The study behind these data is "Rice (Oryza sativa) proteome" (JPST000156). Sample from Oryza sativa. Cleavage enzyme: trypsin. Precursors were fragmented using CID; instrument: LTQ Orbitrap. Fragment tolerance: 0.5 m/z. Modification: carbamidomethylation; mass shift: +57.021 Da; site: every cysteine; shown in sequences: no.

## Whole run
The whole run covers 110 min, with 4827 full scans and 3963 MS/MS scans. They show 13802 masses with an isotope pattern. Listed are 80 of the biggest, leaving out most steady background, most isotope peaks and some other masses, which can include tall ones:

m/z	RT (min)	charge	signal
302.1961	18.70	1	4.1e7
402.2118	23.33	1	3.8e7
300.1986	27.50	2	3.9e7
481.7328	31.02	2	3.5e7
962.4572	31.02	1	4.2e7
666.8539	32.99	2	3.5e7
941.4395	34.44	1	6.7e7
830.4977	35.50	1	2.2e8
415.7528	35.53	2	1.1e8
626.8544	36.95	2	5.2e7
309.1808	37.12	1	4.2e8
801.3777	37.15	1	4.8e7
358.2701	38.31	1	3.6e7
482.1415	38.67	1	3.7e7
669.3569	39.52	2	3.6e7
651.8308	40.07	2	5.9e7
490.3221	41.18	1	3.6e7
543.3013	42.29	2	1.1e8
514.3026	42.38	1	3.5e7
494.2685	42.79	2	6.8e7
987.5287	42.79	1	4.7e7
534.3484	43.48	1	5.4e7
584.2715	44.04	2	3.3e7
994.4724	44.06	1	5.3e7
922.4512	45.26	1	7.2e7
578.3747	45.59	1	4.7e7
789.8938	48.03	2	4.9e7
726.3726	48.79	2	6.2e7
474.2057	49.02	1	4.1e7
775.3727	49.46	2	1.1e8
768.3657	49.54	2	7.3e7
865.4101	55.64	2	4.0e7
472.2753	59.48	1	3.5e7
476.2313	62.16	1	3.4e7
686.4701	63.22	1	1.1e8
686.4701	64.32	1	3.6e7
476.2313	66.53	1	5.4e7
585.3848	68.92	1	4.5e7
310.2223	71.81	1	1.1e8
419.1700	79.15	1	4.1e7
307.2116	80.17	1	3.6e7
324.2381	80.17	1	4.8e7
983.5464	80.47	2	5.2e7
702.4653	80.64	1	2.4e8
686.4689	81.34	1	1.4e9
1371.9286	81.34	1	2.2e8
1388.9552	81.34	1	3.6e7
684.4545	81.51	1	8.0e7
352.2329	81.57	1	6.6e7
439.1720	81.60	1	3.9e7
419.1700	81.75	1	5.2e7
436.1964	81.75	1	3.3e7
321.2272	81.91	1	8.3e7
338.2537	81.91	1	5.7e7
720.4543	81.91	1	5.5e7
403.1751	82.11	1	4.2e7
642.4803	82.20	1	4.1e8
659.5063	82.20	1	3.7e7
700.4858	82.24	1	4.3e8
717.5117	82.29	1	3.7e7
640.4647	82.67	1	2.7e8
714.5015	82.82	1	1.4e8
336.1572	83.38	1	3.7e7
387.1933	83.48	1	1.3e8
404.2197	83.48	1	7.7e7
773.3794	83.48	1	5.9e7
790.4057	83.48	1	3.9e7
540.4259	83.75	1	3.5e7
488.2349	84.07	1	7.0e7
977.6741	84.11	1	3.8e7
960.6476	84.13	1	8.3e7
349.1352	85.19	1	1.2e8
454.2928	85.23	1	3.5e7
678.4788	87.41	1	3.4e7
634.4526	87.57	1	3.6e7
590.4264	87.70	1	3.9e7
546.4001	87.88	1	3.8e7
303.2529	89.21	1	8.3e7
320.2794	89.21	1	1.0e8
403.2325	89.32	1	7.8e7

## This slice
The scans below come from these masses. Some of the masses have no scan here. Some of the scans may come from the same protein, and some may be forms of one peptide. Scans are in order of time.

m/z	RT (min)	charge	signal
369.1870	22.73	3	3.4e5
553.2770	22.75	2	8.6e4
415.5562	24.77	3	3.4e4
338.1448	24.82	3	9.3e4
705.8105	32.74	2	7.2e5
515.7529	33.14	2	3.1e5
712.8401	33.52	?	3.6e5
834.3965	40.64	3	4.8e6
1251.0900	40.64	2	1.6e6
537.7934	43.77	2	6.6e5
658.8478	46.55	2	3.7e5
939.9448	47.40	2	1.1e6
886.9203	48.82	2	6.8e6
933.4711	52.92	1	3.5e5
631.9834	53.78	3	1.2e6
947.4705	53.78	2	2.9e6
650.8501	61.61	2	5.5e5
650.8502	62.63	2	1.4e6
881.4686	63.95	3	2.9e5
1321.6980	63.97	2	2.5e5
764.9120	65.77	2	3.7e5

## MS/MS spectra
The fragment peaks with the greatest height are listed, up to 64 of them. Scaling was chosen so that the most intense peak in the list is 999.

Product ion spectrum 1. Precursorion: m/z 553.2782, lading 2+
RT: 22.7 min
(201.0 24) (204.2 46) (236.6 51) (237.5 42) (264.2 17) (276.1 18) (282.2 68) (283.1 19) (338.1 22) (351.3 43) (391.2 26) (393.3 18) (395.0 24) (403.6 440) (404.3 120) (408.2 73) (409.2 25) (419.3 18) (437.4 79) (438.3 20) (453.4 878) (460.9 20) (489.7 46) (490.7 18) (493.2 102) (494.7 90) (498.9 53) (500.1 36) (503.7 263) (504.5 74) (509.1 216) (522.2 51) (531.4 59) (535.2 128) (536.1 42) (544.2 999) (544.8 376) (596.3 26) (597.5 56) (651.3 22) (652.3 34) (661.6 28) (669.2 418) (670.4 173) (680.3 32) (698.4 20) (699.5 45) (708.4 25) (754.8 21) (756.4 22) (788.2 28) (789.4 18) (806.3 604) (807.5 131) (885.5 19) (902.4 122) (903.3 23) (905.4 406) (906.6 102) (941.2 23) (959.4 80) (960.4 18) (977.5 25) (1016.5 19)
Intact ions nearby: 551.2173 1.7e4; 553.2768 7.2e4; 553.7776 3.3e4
Peak labels: y3 +FGK at 351.3, y4 +G at 408.2, y5 +T at 509.1, y6 +C at 669.2, y7 +H at 806.3, y7 2+ at 403.6, y8 +V at 905.4, y8 2+ at 453.4, y9 2+ +T at 503.7, b2 +VT at 201.0, b6 at 698.4, b8 +GF at 902.4, b9 +G at 959.4, y4-NH3 at 391.2, y6-H2O at 651.3, y6-NH3 at 652.3, y7-H2O at 788.2, y9-H2O 2+ at 494.7, b3-H2O at 282.2, b6-H2O at 680.3, precursor-H2O 2+ at 544.2, y6 M+1 at 670.4, y7 M+1 at 807.5, b8 M+1 at 903.3, y8 M+1 at 906.6, b9 M+1 at 960.4
Peptide call: VTVHCTGFGK
Certainty: 0.99
Protein: peptidylprolyl isomerase (Os02g0760300, A3ABK7)

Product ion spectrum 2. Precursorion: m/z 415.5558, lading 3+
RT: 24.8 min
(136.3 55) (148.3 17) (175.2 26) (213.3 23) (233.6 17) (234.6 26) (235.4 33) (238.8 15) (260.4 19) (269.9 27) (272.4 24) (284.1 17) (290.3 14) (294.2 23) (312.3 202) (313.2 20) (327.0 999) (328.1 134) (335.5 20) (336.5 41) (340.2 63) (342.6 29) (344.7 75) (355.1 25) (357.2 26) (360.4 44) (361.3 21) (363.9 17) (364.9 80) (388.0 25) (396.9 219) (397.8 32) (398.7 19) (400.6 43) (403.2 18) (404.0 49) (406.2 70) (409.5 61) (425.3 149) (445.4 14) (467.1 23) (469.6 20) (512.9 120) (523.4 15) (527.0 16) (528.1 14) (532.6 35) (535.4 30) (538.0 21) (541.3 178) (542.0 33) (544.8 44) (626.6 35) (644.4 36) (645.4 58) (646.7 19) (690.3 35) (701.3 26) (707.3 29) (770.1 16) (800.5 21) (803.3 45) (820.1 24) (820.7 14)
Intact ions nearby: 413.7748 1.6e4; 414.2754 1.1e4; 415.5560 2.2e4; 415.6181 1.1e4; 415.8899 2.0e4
Peak labels: y1 +R at 175.2, y2 +H at 312.3, y3 +I at 425.3, y5 +YI at 701.3, y6 +V at 800.5, y8 2+ +SH at 512.9, y9 2+ +G at 541.3, b6 at 707.3, y2-H2O at 294.2
Peptide call: YGSHVYIIHR
Certainty: 0.99
Protein: Thioredoxin reductase NTRB (NTRB, Q6ZFU6)

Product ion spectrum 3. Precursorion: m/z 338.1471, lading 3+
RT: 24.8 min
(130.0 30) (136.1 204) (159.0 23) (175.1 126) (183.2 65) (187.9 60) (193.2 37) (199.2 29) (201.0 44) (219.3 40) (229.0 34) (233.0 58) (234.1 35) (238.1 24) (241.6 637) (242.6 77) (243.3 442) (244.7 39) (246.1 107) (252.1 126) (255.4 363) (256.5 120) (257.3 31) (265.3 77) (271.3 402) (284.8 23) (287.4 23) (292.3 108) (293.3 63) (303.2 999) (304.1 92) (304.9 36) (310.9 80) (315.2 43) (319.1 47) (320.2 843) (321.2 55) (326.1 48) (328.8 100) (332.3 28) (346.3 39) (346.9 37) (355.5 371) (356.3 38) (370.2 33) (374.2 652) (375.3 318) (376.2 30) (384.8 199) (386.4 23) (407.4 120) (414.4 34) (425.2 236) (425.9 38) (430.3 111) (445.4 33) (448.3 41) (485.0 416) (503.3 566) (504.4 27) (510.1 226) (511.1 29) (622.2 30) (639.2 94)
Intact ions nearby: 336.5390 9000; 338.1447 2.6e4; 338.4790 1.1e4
Peak labels: -
Peptide call: none found

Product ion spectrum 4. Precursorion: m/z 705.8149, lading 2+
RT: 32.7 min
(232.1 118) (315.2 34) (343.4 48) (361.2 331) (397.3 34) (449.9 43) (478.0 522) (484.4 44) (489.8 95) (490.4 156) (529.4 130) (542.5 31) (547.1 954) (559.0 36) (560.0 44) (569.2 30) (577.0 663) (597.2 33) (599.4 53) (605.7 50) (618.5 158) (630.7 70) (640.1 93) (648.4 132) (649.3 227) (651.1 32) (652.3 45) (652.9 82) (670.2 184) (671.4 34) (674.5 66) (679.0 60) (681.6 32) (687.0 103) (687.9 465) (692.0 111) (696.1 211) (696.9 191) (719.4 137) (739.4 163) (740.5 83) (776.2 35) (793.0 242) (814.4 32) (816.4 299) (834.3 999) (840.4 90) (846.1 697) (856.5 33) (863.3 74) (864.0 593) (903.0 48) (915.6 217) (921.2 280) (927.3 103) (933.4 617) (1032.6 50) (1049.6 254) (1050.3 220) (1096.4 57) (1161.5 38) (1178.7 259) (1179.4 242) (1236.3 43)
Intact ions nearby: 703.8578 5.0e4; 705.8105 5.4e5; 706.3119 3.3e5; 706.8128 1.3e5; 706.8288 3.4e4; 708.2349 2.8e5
Peak labels: y2 +GR at 232.1, y3 +E at 361.2, y5 +GE at 547.1, y7 +TA at 719.4, y8 +D at 834.3, y9 +V at 933.4, y10 +Y at 1096.4, y11 2+ +N at 605.7, y12 2+ +S at 649.3, b3 +[Acetyl]-ASN at 315.2, b4 +Y at 478.0, b5 +V at 577.0, b6 +D at 692.0, b7 +T at 793.0, b8 +A at 864.0, b9 +G at 921.2, b10 +E at 1050.3, b11 +E at 1179.4, b12 +G at 1236.3, b5-H2O at 559.0, b5-NH3 at 560.0, b7-NH3 at 776.2, b11-H2O at 1161.5
Peptide call: [Acetyl]-ASNYVDTAGEEGR
Certainty: 0.90
Protein: OJ000315_02.4 protein (OJ000315_02.4, Q7F8W7)

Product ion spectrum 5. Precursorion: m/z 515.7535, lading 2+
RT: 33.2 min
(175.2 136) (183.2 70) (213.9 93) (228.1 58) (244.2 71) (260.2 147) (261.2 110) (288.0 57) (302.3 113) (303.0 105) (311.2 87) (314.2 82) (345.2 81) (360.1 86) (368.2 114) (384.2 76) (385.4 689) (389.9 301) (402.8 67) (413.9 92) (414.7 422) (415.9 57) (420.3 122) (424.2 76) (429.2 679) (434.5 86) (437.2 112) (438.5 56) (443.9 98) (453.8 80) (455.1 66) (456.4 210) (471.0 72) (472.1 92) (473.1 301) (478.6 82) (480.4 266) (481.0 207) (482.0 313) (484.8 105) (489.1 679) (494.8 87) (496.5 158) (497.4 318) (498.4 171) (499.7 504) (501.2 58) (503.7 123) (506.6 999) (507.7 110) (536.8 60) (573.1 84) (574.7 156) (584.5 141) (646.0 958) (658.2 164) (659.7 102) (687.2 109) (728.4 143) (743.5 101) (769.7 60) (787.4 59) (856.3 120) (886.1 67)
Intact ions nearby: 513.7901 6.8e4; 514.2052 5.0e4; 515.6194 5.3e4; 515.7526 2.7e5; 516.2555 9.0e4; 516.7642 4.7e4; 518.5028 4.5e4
Peak labels: y1 +R at 175.2, y3 +PL at 385.4, y4 +A at 456.4, y6 +AG at 584.5, y8 +GS at 728.4, b2 +[Acetyl]-ME at 303.0, b3 +G at 360.1, b8 at 743.5, b9 +L at 856.3, y3-NH3 at 368.2, b5-NH3 at 501.2, y9 2+ or b4-H2O at 429.2, precursor-H2O 2+ at 506.6
Peptide call: [Acetyl]-MEGSAGAPLR
Certainty: 0.90
Protein: Thioredoxin reductase NTRB (NTRB, Q6ZFU6)

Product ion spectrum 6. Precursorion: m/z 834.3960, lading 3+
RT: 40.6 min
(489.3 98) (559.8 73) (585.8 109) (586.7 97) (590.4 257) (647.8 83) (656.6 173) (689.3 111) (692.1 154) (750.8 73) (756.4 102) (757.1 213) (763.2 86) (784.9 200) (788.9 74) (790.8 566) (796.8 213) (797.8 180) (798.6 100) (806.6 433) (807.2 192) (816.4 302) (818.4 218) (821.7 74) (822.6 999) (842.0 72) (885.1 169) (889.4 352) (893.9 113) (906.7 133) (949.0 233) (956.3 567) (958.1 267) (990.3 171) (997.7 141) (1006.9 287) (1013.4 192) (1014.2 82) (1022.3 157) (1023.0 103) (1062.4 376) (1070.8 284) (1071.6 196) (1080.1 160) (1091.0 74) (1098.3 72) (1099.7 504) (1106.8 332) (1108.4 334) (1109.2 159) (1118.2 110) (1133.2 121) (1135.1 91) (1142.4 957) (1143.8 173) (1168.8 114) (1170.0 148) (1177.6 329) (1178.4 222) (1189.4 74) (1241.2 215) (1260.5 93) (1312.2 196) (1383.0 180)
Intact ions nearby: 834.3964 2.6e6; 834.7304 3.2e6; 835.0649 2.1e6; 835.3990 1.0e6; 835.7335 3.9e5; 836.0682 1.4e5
Peak labels: y5 at 489.3, y6 +T at 590.4, y7 +V at 689.3, y8 +E at 818.4, y9 +A at 889.4, y10 +T at 990.3, y11 2+ +Q at 559.8, y12 +A at 1189.4, y13 +A at 1260.5, y18 2+ at 893.9, y19 2+ +Q at 958.1, y20 2+ +E at 1022.3, y21 2+ +D at 1080.1, y22 2+ +G at 1108.4, b13 2+ at 656.6, b14 2+ +A at 692.1, b15 2+ +Q at 756.4, b16 2+ +T at 806.6, b18 2+ +AE at 906.7, b19 2+ +V at 956.3, b20 2+ +T at 1006.9, b22 2+ +EA at 1106.8, b23 2+ +A at 1142.4, b13-H2O 2+ at 647.8, b21-H2O 2+ at 1062.4
Peptide call: [Acetyl]-ATAGDEQQQQAAAAQTAEVTEAAAK
Certainty: 0.99
Protein: Methyl-CpG binding domain containing protein, expressed (LOC_Os12g42550, Q2QM23)

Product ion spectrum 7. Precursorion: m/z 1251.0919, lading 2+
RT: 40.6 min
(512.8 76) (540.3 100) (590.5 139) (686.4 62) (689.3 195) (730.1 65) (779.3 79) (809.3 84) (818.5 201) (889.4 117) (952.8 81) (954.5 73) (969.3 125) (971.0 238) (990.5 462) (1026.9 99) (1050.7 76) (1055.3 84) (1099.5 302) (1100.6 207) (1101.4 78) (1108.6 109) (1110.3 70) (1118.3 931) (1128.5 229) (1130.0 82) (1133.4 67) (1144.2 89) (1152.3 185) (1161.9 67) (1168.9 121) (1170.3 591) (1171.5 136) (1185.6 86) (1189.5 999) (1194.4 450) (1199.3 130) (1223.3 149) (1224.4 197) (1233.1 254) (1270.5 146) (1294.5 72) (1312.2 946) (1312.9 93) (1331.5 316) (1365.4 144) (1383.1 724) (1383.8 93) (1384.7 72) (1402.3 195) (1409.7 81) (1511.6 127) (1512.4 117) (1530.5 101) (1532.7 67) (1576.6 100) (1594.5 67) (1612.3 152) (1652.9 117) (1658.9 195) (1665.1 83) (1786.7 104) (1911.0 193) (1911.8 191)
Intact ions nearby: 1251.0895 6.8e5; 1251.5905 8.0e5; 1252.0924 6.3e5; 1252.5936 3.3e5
The same neutral mass as scan 6, in a different charge state and at about the same time. Shared peaks include that scan's y7, y8, y9, y10, y12 and y22 2+.
Peak labels: y7 at 689.3, y8 +E at 818.5, y9 +A at 889.4, y10 +T at 990.5, y11 +Q at 1118.3, y12 +A at 1189.5, y14 +AA at 1331.5, y15 +A at 1402.3, y16 +Q at 1530.5, y17 +Q at 1658.9, y18 +Q at 1786.7, y22 2+ at 1108.6, y23 2+ +A at 1144.2, y24 2+ +T at 1194.4, b9 at 971.0, b11 +QA at 1170.3, b13 +AA at 1312.2, b15 +AQ at 1511.6, b16 +T at 1612.3, y24-H2O 2+ at 1185.6, b11-H2O at 1152.3, b12-H2O at 1223.3, b12-NH3 at 1224.4, b13-H2O at 1294.5, b14-H2O at 1365.4, b16-H2O at 1594.5, b10 or y22-H2O 2+ at 1099.5, b11 M+1 at 1171.5, b15 M+1 at 1512.4
Peptide call: [Acetyl]-ATAGDEQQQQAAAAQTAEVTEAAAK
Certainty: 0.99
Protein: Methyl-CpG binding domain containing protein, expressed (LOC_Os12g42550, Q2QM23)

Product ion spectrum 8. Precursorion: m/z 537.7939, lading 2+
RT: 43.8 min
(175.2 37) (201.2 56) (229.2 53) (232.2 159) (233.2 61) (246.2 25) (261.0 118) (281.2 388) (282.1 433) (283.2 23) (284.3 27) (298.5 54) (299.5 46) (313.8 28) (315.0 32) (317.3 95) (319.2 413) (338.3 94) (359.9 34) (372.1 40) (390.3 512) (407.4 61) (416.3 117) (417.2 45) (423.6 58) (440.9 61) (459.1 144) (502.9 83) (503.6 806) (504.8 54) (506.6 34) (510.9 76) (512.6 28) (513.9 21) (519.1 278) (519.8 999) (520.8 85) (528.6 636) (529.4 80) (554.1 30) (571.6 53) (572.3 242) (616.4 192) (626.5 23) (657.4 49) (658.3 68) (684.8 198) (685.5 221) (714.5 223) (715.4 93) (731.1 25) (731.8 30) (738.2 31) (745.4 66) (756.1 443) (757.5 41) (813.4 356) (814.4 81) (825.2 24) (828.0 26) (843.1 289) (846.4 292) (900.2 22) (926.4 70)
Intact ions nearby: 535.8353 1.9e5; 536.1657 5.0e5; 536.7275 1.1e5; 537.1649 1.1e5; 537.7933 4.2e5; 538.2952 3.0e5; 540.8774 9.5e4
Peak labels: y1 +R at 175.2, y2 +G at 232.2, y3 +S at 319.2, y4 +A at 390.3, y5 +I at 503.6, y6 +I at 616.4, y7 +E at 745.4, y8 +T at 846.4, b2 +DI at 229.2, b4 +TE at 459.1, b5 +I at 572.3, b6 +I at 685.5, y4-H2O at 372.1, a2 at 201.2, a6 at 657.4, precursor-H2O 2+ at 528.6, y5 M+1 at 504.8
Peptide call: DITEIIASGR
Certainty: 0.99
Protein: Os02g0529700 protein (Os02g0529700, Q6H764)

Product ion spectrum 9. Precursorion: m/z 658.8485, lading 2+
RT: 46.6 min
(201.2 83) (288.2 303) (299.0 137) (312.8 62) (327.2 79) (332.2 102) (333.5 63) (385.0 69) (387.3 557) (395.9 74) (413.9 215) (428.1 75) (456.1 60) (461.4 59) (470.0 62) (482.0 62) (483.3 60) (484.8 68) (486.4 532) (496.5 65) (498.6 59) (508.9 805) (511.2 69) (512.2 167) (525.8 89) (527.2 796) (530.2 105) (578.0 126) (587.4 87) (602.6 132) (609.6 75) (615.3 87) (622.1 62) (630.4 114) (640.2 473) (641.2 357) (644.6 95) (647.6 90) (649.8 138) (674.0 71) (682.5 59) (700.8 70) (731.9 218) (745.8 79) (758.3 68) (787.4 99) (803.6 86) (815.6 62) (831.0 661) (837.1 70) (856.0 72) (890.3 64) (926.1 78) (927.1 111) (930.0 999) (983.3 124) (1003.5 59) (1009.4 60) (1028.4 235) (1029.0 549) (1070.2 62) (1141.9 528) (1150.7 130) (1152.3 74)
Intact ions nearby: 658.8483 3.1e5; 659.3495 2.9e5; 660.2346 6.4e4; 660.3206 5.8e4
Peak labels: y2 +LR at 288.2, y11 2+ at 602.6, b4 at 385.0, b7 +EM[Oxidation]A at 731.9, b8 +V at 831.0, b9 +V at 930.0, b10 +V at 1029.0, precursor-H2O 2+ at 649.8
Peptide call: [Acetyl]-AAAEEM[Oxidation]AVVVLR
Certainty: 0.90
Protein: Expressed protein (LOC_Os10g06690, Q7G6D8)

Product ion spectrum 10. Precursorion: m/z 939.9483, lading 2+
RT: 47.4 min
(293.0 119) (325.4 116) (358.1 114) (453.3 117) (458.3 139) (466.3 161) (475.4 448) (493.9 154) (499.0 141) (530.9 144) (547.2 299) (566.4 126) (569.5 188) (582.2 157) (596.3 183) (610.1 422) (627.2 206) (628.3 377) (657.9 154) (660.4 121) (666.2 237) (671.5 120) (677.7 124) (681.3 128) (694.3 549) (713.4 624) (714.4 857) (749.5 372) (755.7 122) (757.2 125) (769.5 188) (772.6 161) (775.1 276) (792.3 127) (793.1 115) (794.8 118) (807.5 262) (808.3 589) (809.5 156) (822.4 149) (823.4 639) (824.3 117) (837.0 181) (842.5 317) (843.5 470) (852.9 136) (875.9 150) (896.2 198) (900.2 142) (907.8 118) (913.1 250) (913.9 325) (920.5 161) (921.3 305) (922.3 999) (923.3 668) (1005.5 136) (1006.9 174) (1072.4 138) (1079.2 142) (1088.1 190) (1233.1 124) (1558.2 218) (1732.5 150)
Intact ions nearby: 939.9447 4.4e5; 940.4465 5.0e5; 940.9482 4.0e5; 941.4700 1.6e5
Peak labels: -
Peptide call: unidentified

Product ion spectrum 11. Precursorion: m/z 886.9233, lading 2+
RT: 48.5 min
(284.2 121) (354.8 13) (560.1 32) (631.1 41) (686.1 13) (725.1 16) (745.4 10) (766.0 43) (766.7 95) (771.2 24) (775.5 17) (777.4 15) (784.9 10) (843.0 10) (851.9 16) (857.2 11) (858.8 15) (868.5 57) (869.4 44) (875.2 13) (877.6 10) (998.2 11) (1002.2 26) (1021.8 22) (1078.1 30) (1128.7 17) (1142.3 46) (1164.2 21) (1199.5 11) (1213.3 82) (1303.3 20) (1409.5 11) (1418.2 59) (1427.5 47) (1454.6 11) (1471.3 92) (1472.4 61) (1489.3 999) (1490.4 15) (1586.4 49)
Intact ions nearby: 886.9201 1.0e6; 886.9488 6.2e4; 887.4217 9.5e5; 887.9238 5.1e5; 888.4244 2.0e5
Peak labels: y3 +PPA at 284.2, y8 at 771.2, y12 at 1142.3, y13 +A at 1213.3, y15 +DV at 1427.5, b5 at 560.1, b6 +A at 631.1, b10 at 1002.2, b15 at 1489.3, b16 +P at 1586.4, b15-H2O at 1471.3, b15 M+1 at 1490.4
Peptide call: FVVDVAGSNIDDADAPPA
Certainty: 0.99
Protein: Cinnamyl alcohol dehydrogenase 2 (CAD2, Q6ZHS4)

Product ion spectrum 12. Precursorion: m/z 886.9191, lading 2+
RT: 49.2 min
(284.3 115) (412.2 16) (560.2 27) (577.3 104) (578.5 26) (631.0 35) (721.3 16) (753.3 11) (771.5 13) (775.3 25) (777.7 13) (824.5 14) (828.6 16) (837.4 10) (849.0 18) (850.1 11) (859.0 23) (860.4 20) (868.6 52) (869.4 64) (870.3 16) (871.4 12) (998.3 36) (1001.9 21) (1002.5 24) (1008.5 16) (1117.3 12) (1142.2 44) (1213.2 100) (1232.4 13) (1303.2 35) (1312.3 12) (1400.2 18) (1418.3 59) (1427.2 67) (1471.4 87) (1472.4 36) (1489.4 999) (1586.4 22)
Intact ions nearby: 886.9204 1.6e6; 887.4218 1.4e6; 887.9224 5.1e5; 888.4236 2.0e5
The same precursor as scan 11. The peaks in common include scan 11's b5, b6, b15, b16, y3, y12, y13 and y15.
Peak labels: y3 +PPA at 284.3, y10 at 998.3, y12 +GS at 1142.2, y13 +A at 1213.2, y15 +DV at 1427.2, b5 at 560.2, b6 +A at 631.0, b8 +GS at 775.3, b11 +NID at 1117.3, b12 +D at 1232.4, b13 +A at 1303.2, b14 +D at 1418.3, b15 +A at 1489.4, b16 +P at 1586.4, b15-H2O at 1471.4
Peptide call: FVVDVAGSNIDDADAPPA
Certainty: 0.99
Protein: Cinnamyl alcohol dehydrogenase 2 (CAD2, Q6ZHS4)

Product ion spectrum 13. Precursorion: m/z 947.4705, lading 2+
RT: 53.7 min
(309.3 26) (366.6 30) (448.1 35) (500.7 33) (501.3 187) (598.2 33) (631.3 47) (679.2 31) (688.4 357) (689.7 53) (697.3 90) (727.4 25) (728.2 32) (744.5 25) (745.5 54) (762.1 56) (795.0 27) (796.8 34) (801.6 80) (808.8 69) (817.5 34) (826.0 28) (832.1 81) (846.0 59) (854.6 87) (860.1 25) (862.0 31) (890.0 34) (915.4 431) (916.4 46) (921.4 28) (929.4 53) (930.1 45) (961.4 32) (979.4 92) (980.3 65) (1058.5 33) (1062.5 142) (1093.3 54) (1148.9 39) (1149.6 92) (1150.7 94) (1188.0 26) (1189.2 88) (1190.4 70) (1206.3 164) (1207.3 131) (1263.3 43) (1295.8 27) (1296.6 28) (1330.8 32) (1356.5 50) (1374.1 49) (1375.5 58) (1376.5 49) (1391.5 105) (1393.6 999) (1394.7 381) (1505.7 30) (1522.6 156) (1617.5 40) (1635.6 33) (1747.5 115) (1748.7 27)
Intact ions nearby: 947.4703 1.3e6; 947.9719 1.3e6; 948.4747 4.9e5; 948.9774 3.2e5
Peak labels: y6 at 631.3, y7 +G at 688.4, y8 +I at 801.6, y9 +N at 915.4, y10 +F at 1062.5, y11 +S at 1149.6, y12 +F at 1296.6, y13 +P at 1393.6, y13 2+ at 697.3, y14 +E at 1522.6, y14 2+ at 762.1, y15 2+ +Q at 826.0, y16 2+ +G at 854.6, y17 2+ +A at 890.0, b5 at 501.3, b6 +P at 598.2, b8 +FS at 832.1, b9 +F at 979.4, b10 +N at 1093.3, b11 +I at 1206.3, b12 +G at 1263.3, b13 +Q at 1391.5, b17 at 1747.5, y13-H2O at 1375.5, y14-NH3 at 1505.7, b7-NH3 at 728.2, b9-H2O at 961.4, b16-NH3 at 1617.5, y9 M+1 at 916.4, b9 M+1 at 980.3, b11 M+1 at 1207.3, y13-H2O M+1 at 1376.5, y13 M+1 at 1394.7, b17 M+1 at 1748.7
Peptide call: DAGQEPFSFNIGQGSVIK
Certainty: 0.99
Protein: peptidylprolyl isomerase (Os02g0760300, A3ABK7)

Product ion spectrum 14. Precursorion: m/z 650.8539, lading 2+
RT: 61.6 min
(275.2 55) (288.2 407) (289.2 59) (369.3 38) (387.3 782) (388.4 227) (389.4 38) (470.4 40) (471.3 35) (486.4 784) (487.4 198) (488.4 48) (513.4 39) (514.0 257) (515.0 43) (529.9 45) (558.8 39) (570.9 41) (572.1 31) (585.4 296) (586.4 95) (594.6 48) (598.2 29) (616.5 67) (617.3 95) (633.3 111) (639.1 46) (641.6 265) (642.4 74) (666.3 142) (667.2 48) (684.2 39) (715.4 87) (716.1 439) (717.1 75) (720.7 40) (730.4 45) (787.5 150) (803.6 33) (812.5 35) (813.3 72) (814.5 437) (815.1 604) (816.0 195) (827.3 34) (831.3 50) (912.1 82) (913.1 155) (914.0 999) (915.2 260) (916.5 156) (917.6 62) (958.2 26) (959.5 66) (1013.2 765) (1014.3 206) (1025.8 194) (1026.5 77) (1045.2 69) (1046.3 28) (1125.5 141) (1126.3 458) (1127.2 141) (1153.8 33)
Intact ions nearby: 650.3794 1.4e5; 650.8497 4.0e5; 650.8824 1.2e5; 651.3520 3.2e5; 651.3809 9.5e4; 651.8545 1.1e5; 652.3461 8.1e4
Relative to scan 9, the neutral mass is about 15.99 Da lighter. The peaks in common include that scan's y2. Moved by the same mass: scan 9's b7 to 716.1, b8 to 815.1, b10 to 1013.2.
Peak labels: y2 +LR at 288.2, y3 +V at 387.3, y4 +V at 486.4, y5 +V at 585.4, y7 +MA at 787.5, y8 +E at 916.5, y10 2+ +AE at 558.8, b5 at 514.0, b7 +MA at 716.1, b8 +V at 815.1, b10 +VV at 1013.2, b11 +L at 1126.3, y3-H2O at 369.3, precursor-H2O 2+ at 641.6, y3 M+1 at 388.4, y4 M+1 at 487.4, b5 M+1 at 515.0, y5 M+1 at 586.4, b7 M+1 at 717.1, b8 M+1 at 816.0, y8 M+1 at 917.6, b10 M+1 at 1014.3, b11 M+1 at 1127.2
Peptide call: [Acetyl]-AAAEEMAVVVLR
Certainty: 0.90
Protein: Expressed protein (LOC_Os10g06690, Q7G6D8)

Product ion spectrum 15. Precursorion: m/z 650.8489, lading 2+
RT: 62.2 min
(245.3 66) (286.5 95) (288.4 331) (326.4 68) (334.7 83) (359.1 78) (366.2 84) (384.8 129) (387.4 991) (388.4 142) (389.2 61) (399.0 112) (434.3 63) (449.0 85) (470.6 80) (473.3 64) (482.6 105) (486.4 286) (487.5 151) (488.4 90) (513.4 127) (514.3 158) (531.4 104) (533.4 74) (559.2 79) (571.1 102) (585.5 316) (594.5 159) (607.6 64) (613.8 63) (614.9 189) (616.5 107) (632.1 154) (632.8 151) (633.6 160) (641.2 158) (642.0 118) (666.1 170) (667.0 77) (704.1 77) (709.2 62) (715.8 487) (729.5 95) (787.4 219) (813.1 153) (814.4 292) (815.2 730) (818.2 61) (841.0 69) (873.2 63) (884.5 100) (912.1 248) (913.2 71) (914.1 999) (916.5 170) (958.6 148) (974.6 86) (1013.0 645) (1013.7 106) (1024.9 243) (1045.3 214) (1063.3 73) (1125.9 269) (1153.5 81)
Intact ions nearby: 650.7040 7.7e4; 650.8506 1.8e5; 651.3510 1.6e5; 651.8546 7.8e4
Same precursor as scan 14. Shared peaks include that scan's b5, b8, y2, y3, y4, y5, y7 and y8.
Peak labels: y2 +LR at 288.4, y3 +V at 387.4, y4 +V at 486.4, y5 +V at 585.5, y7 +MA at 787.4, y8 +E at 916.5, y11 2+ +AAE at 594.5, b5 at 514.3, b8 +MAV at 815.2, b9 +V at 914.1, y3 M+1 at 388.4
Peptide call: [Acetyl]-AAAEEMAVVVLR
Certainty: 0.99
Protein: Expressed protein (LOC_Os10g06690, Q7G6D8)

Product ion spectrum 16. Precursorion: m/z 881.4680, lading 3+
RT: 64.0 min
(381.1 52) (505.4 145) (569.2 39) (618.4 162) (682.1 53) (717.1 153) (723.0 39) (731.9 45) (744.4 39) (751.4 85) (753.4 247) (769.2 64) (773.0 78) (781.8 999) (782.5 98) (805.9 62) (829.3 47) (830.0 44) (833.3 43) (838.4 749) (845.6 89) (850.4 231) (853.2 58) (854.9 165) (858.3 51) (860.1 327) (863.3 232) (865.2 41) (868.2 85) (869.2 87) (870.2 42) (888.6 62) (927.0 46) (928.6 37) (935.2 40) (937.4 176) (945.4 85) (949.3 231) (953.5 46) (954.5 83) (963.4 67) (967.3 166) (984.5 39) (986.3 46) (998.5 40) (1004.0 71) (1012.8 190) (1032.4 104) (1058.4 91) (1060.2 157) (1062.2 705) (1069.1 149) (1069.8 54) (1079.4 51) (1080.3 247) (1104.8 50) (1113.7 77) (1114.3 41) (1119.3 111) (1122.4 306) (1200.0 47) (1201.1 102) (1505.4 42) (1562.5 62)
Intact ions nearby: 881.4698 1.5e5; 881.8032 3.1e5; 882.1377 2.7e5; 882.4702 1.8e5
Peak labels: y6 at 717.1, y9 +DSI at 1032.4, y13 at 1505.4, y13 2+ at 753.4, y14 +G at 1562.5, y14 2+ at 781.8, y15 2+ +L at 838.4, y17 2+ +VV at 937.4, y21 2+ at 1122.4, b8 at 769.2, b9 +V at 868.2, b10 +V at 967.3, b11 +L at 1080.3, b12 2+ +G at 569.2, b16 2+ at 805.9, b17 2+ +D at 863.3, b19 2+ +SI at 963.4, b20 2+ +V at 1012.8, y15-H2O 2+ at 829.3, b4-H2O at 381.1, b8-H2O at 751.4, b9-H2O at 850.4, b10-H2O at 949.3, b19-H2O 2+ at 954.5, b20-H2O 2+ at 1004.0, y5 or b13 2+ at 618.4
Peptide call: LATIPSSVVVLGPDNFDSIVLDENK
Certainty: 0.90
Protein: Protein disulfide isomerase-like 2-2 (PDIL2-2, Q942L2)

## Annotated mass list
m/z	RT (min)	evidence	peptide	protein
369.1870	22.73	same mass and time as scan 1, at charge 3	VTVHCTGFGK	peptidylprolyl isomerase (A3ABK7)
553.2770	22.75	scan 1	VTVHCTGFGK	peptidylprolyl isomerase (A3ABK7)
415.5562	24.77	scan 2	YGSHVYIIHR	NTRB
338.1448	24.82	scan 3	unknown	-
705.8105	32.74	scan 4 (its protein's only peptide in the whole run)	[Acetyl]-ASNYVDTAGEEGR	OJ000315_02.4 protein (Q7F8W7) (rests on one peptide)
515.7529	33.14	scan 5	[Acetyl]-MEGSAGAPLR	NTRB
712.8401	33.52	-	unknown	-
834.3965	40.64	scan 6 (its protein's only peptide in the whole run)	[Acetyl]-ATAGDEQQQQAAAAQTAEVTEAAAK	Methyl-CpG binding domain containing protein, expressed (Q2QM23) (rests on one peptide)
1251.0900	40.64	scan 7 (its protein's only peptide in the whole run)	[Acetyl]-ATAGDEQQQQAAAAQTAEVTEAAAK	Methyl-CpG binding domain containing protein, expressed (Q2QM23) (rests on one peptide)
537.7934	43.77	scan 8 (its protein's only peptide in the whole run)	DITEIIASGR	Os02g0529700 protein (Q6H764) (rests on one peptide)
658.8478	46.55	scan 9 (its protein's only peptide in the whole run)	[Acetyl]-AAAEEM[Oxidation]AVVVLR	Expressed protein (Q7G6D8) (rests on one peptide)
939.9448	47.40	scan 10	unknown	-
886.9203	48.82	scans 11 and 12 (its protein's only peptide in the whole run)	FVVDVAGSNIDDADAPPA	CAD2 (rests on one peptide)
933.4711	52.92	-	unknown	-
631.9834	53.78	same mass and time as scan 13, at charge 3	DAGQEPFSFNIGQGSVIK	peptidylprolyl isomerase (A3ABK7)
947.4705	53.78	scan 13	DAGQEPFSFNIGQGSVIK	peptidylprolyl isomerase (A3ABK7)
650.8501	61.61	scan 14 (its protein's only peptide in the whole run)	[Acetyl]-AAAEEMAVVVLR	Expressed protein (Q7G6D8) (rests on one peptide)
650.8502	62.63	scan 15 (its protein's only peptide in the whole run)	[Acetyl]-AAAEEMAVVVLR	Expressed protein (Q7G6D8) (rests on one peptide)
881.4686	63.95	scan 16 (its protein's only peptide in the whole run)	LATIPSSVVVLGPDNFDSIVLDENK	PDIL2-2 (rests on one peptide)
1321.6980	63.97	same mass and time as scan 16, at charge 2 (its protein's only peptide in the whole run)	LATIPSSVVVLGPDNFDSIVLDENK	PDIL2-2 (rests on one peptide)
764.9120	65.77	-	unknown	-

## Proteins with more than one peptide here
- Scans 1 and 13: 2 peptides of peptidylprolyl isomerase (Os02g0760300, A3ABK7). These scans cover residues 22-31 and 44-61 of its 112 residues.
- Scans 2 and 5: 2 peptides of Thioredoxin reductase NTRB (NTRB, Q6ZFU6). These scans cover residues 1-10 and 179-188 of its 331 residues.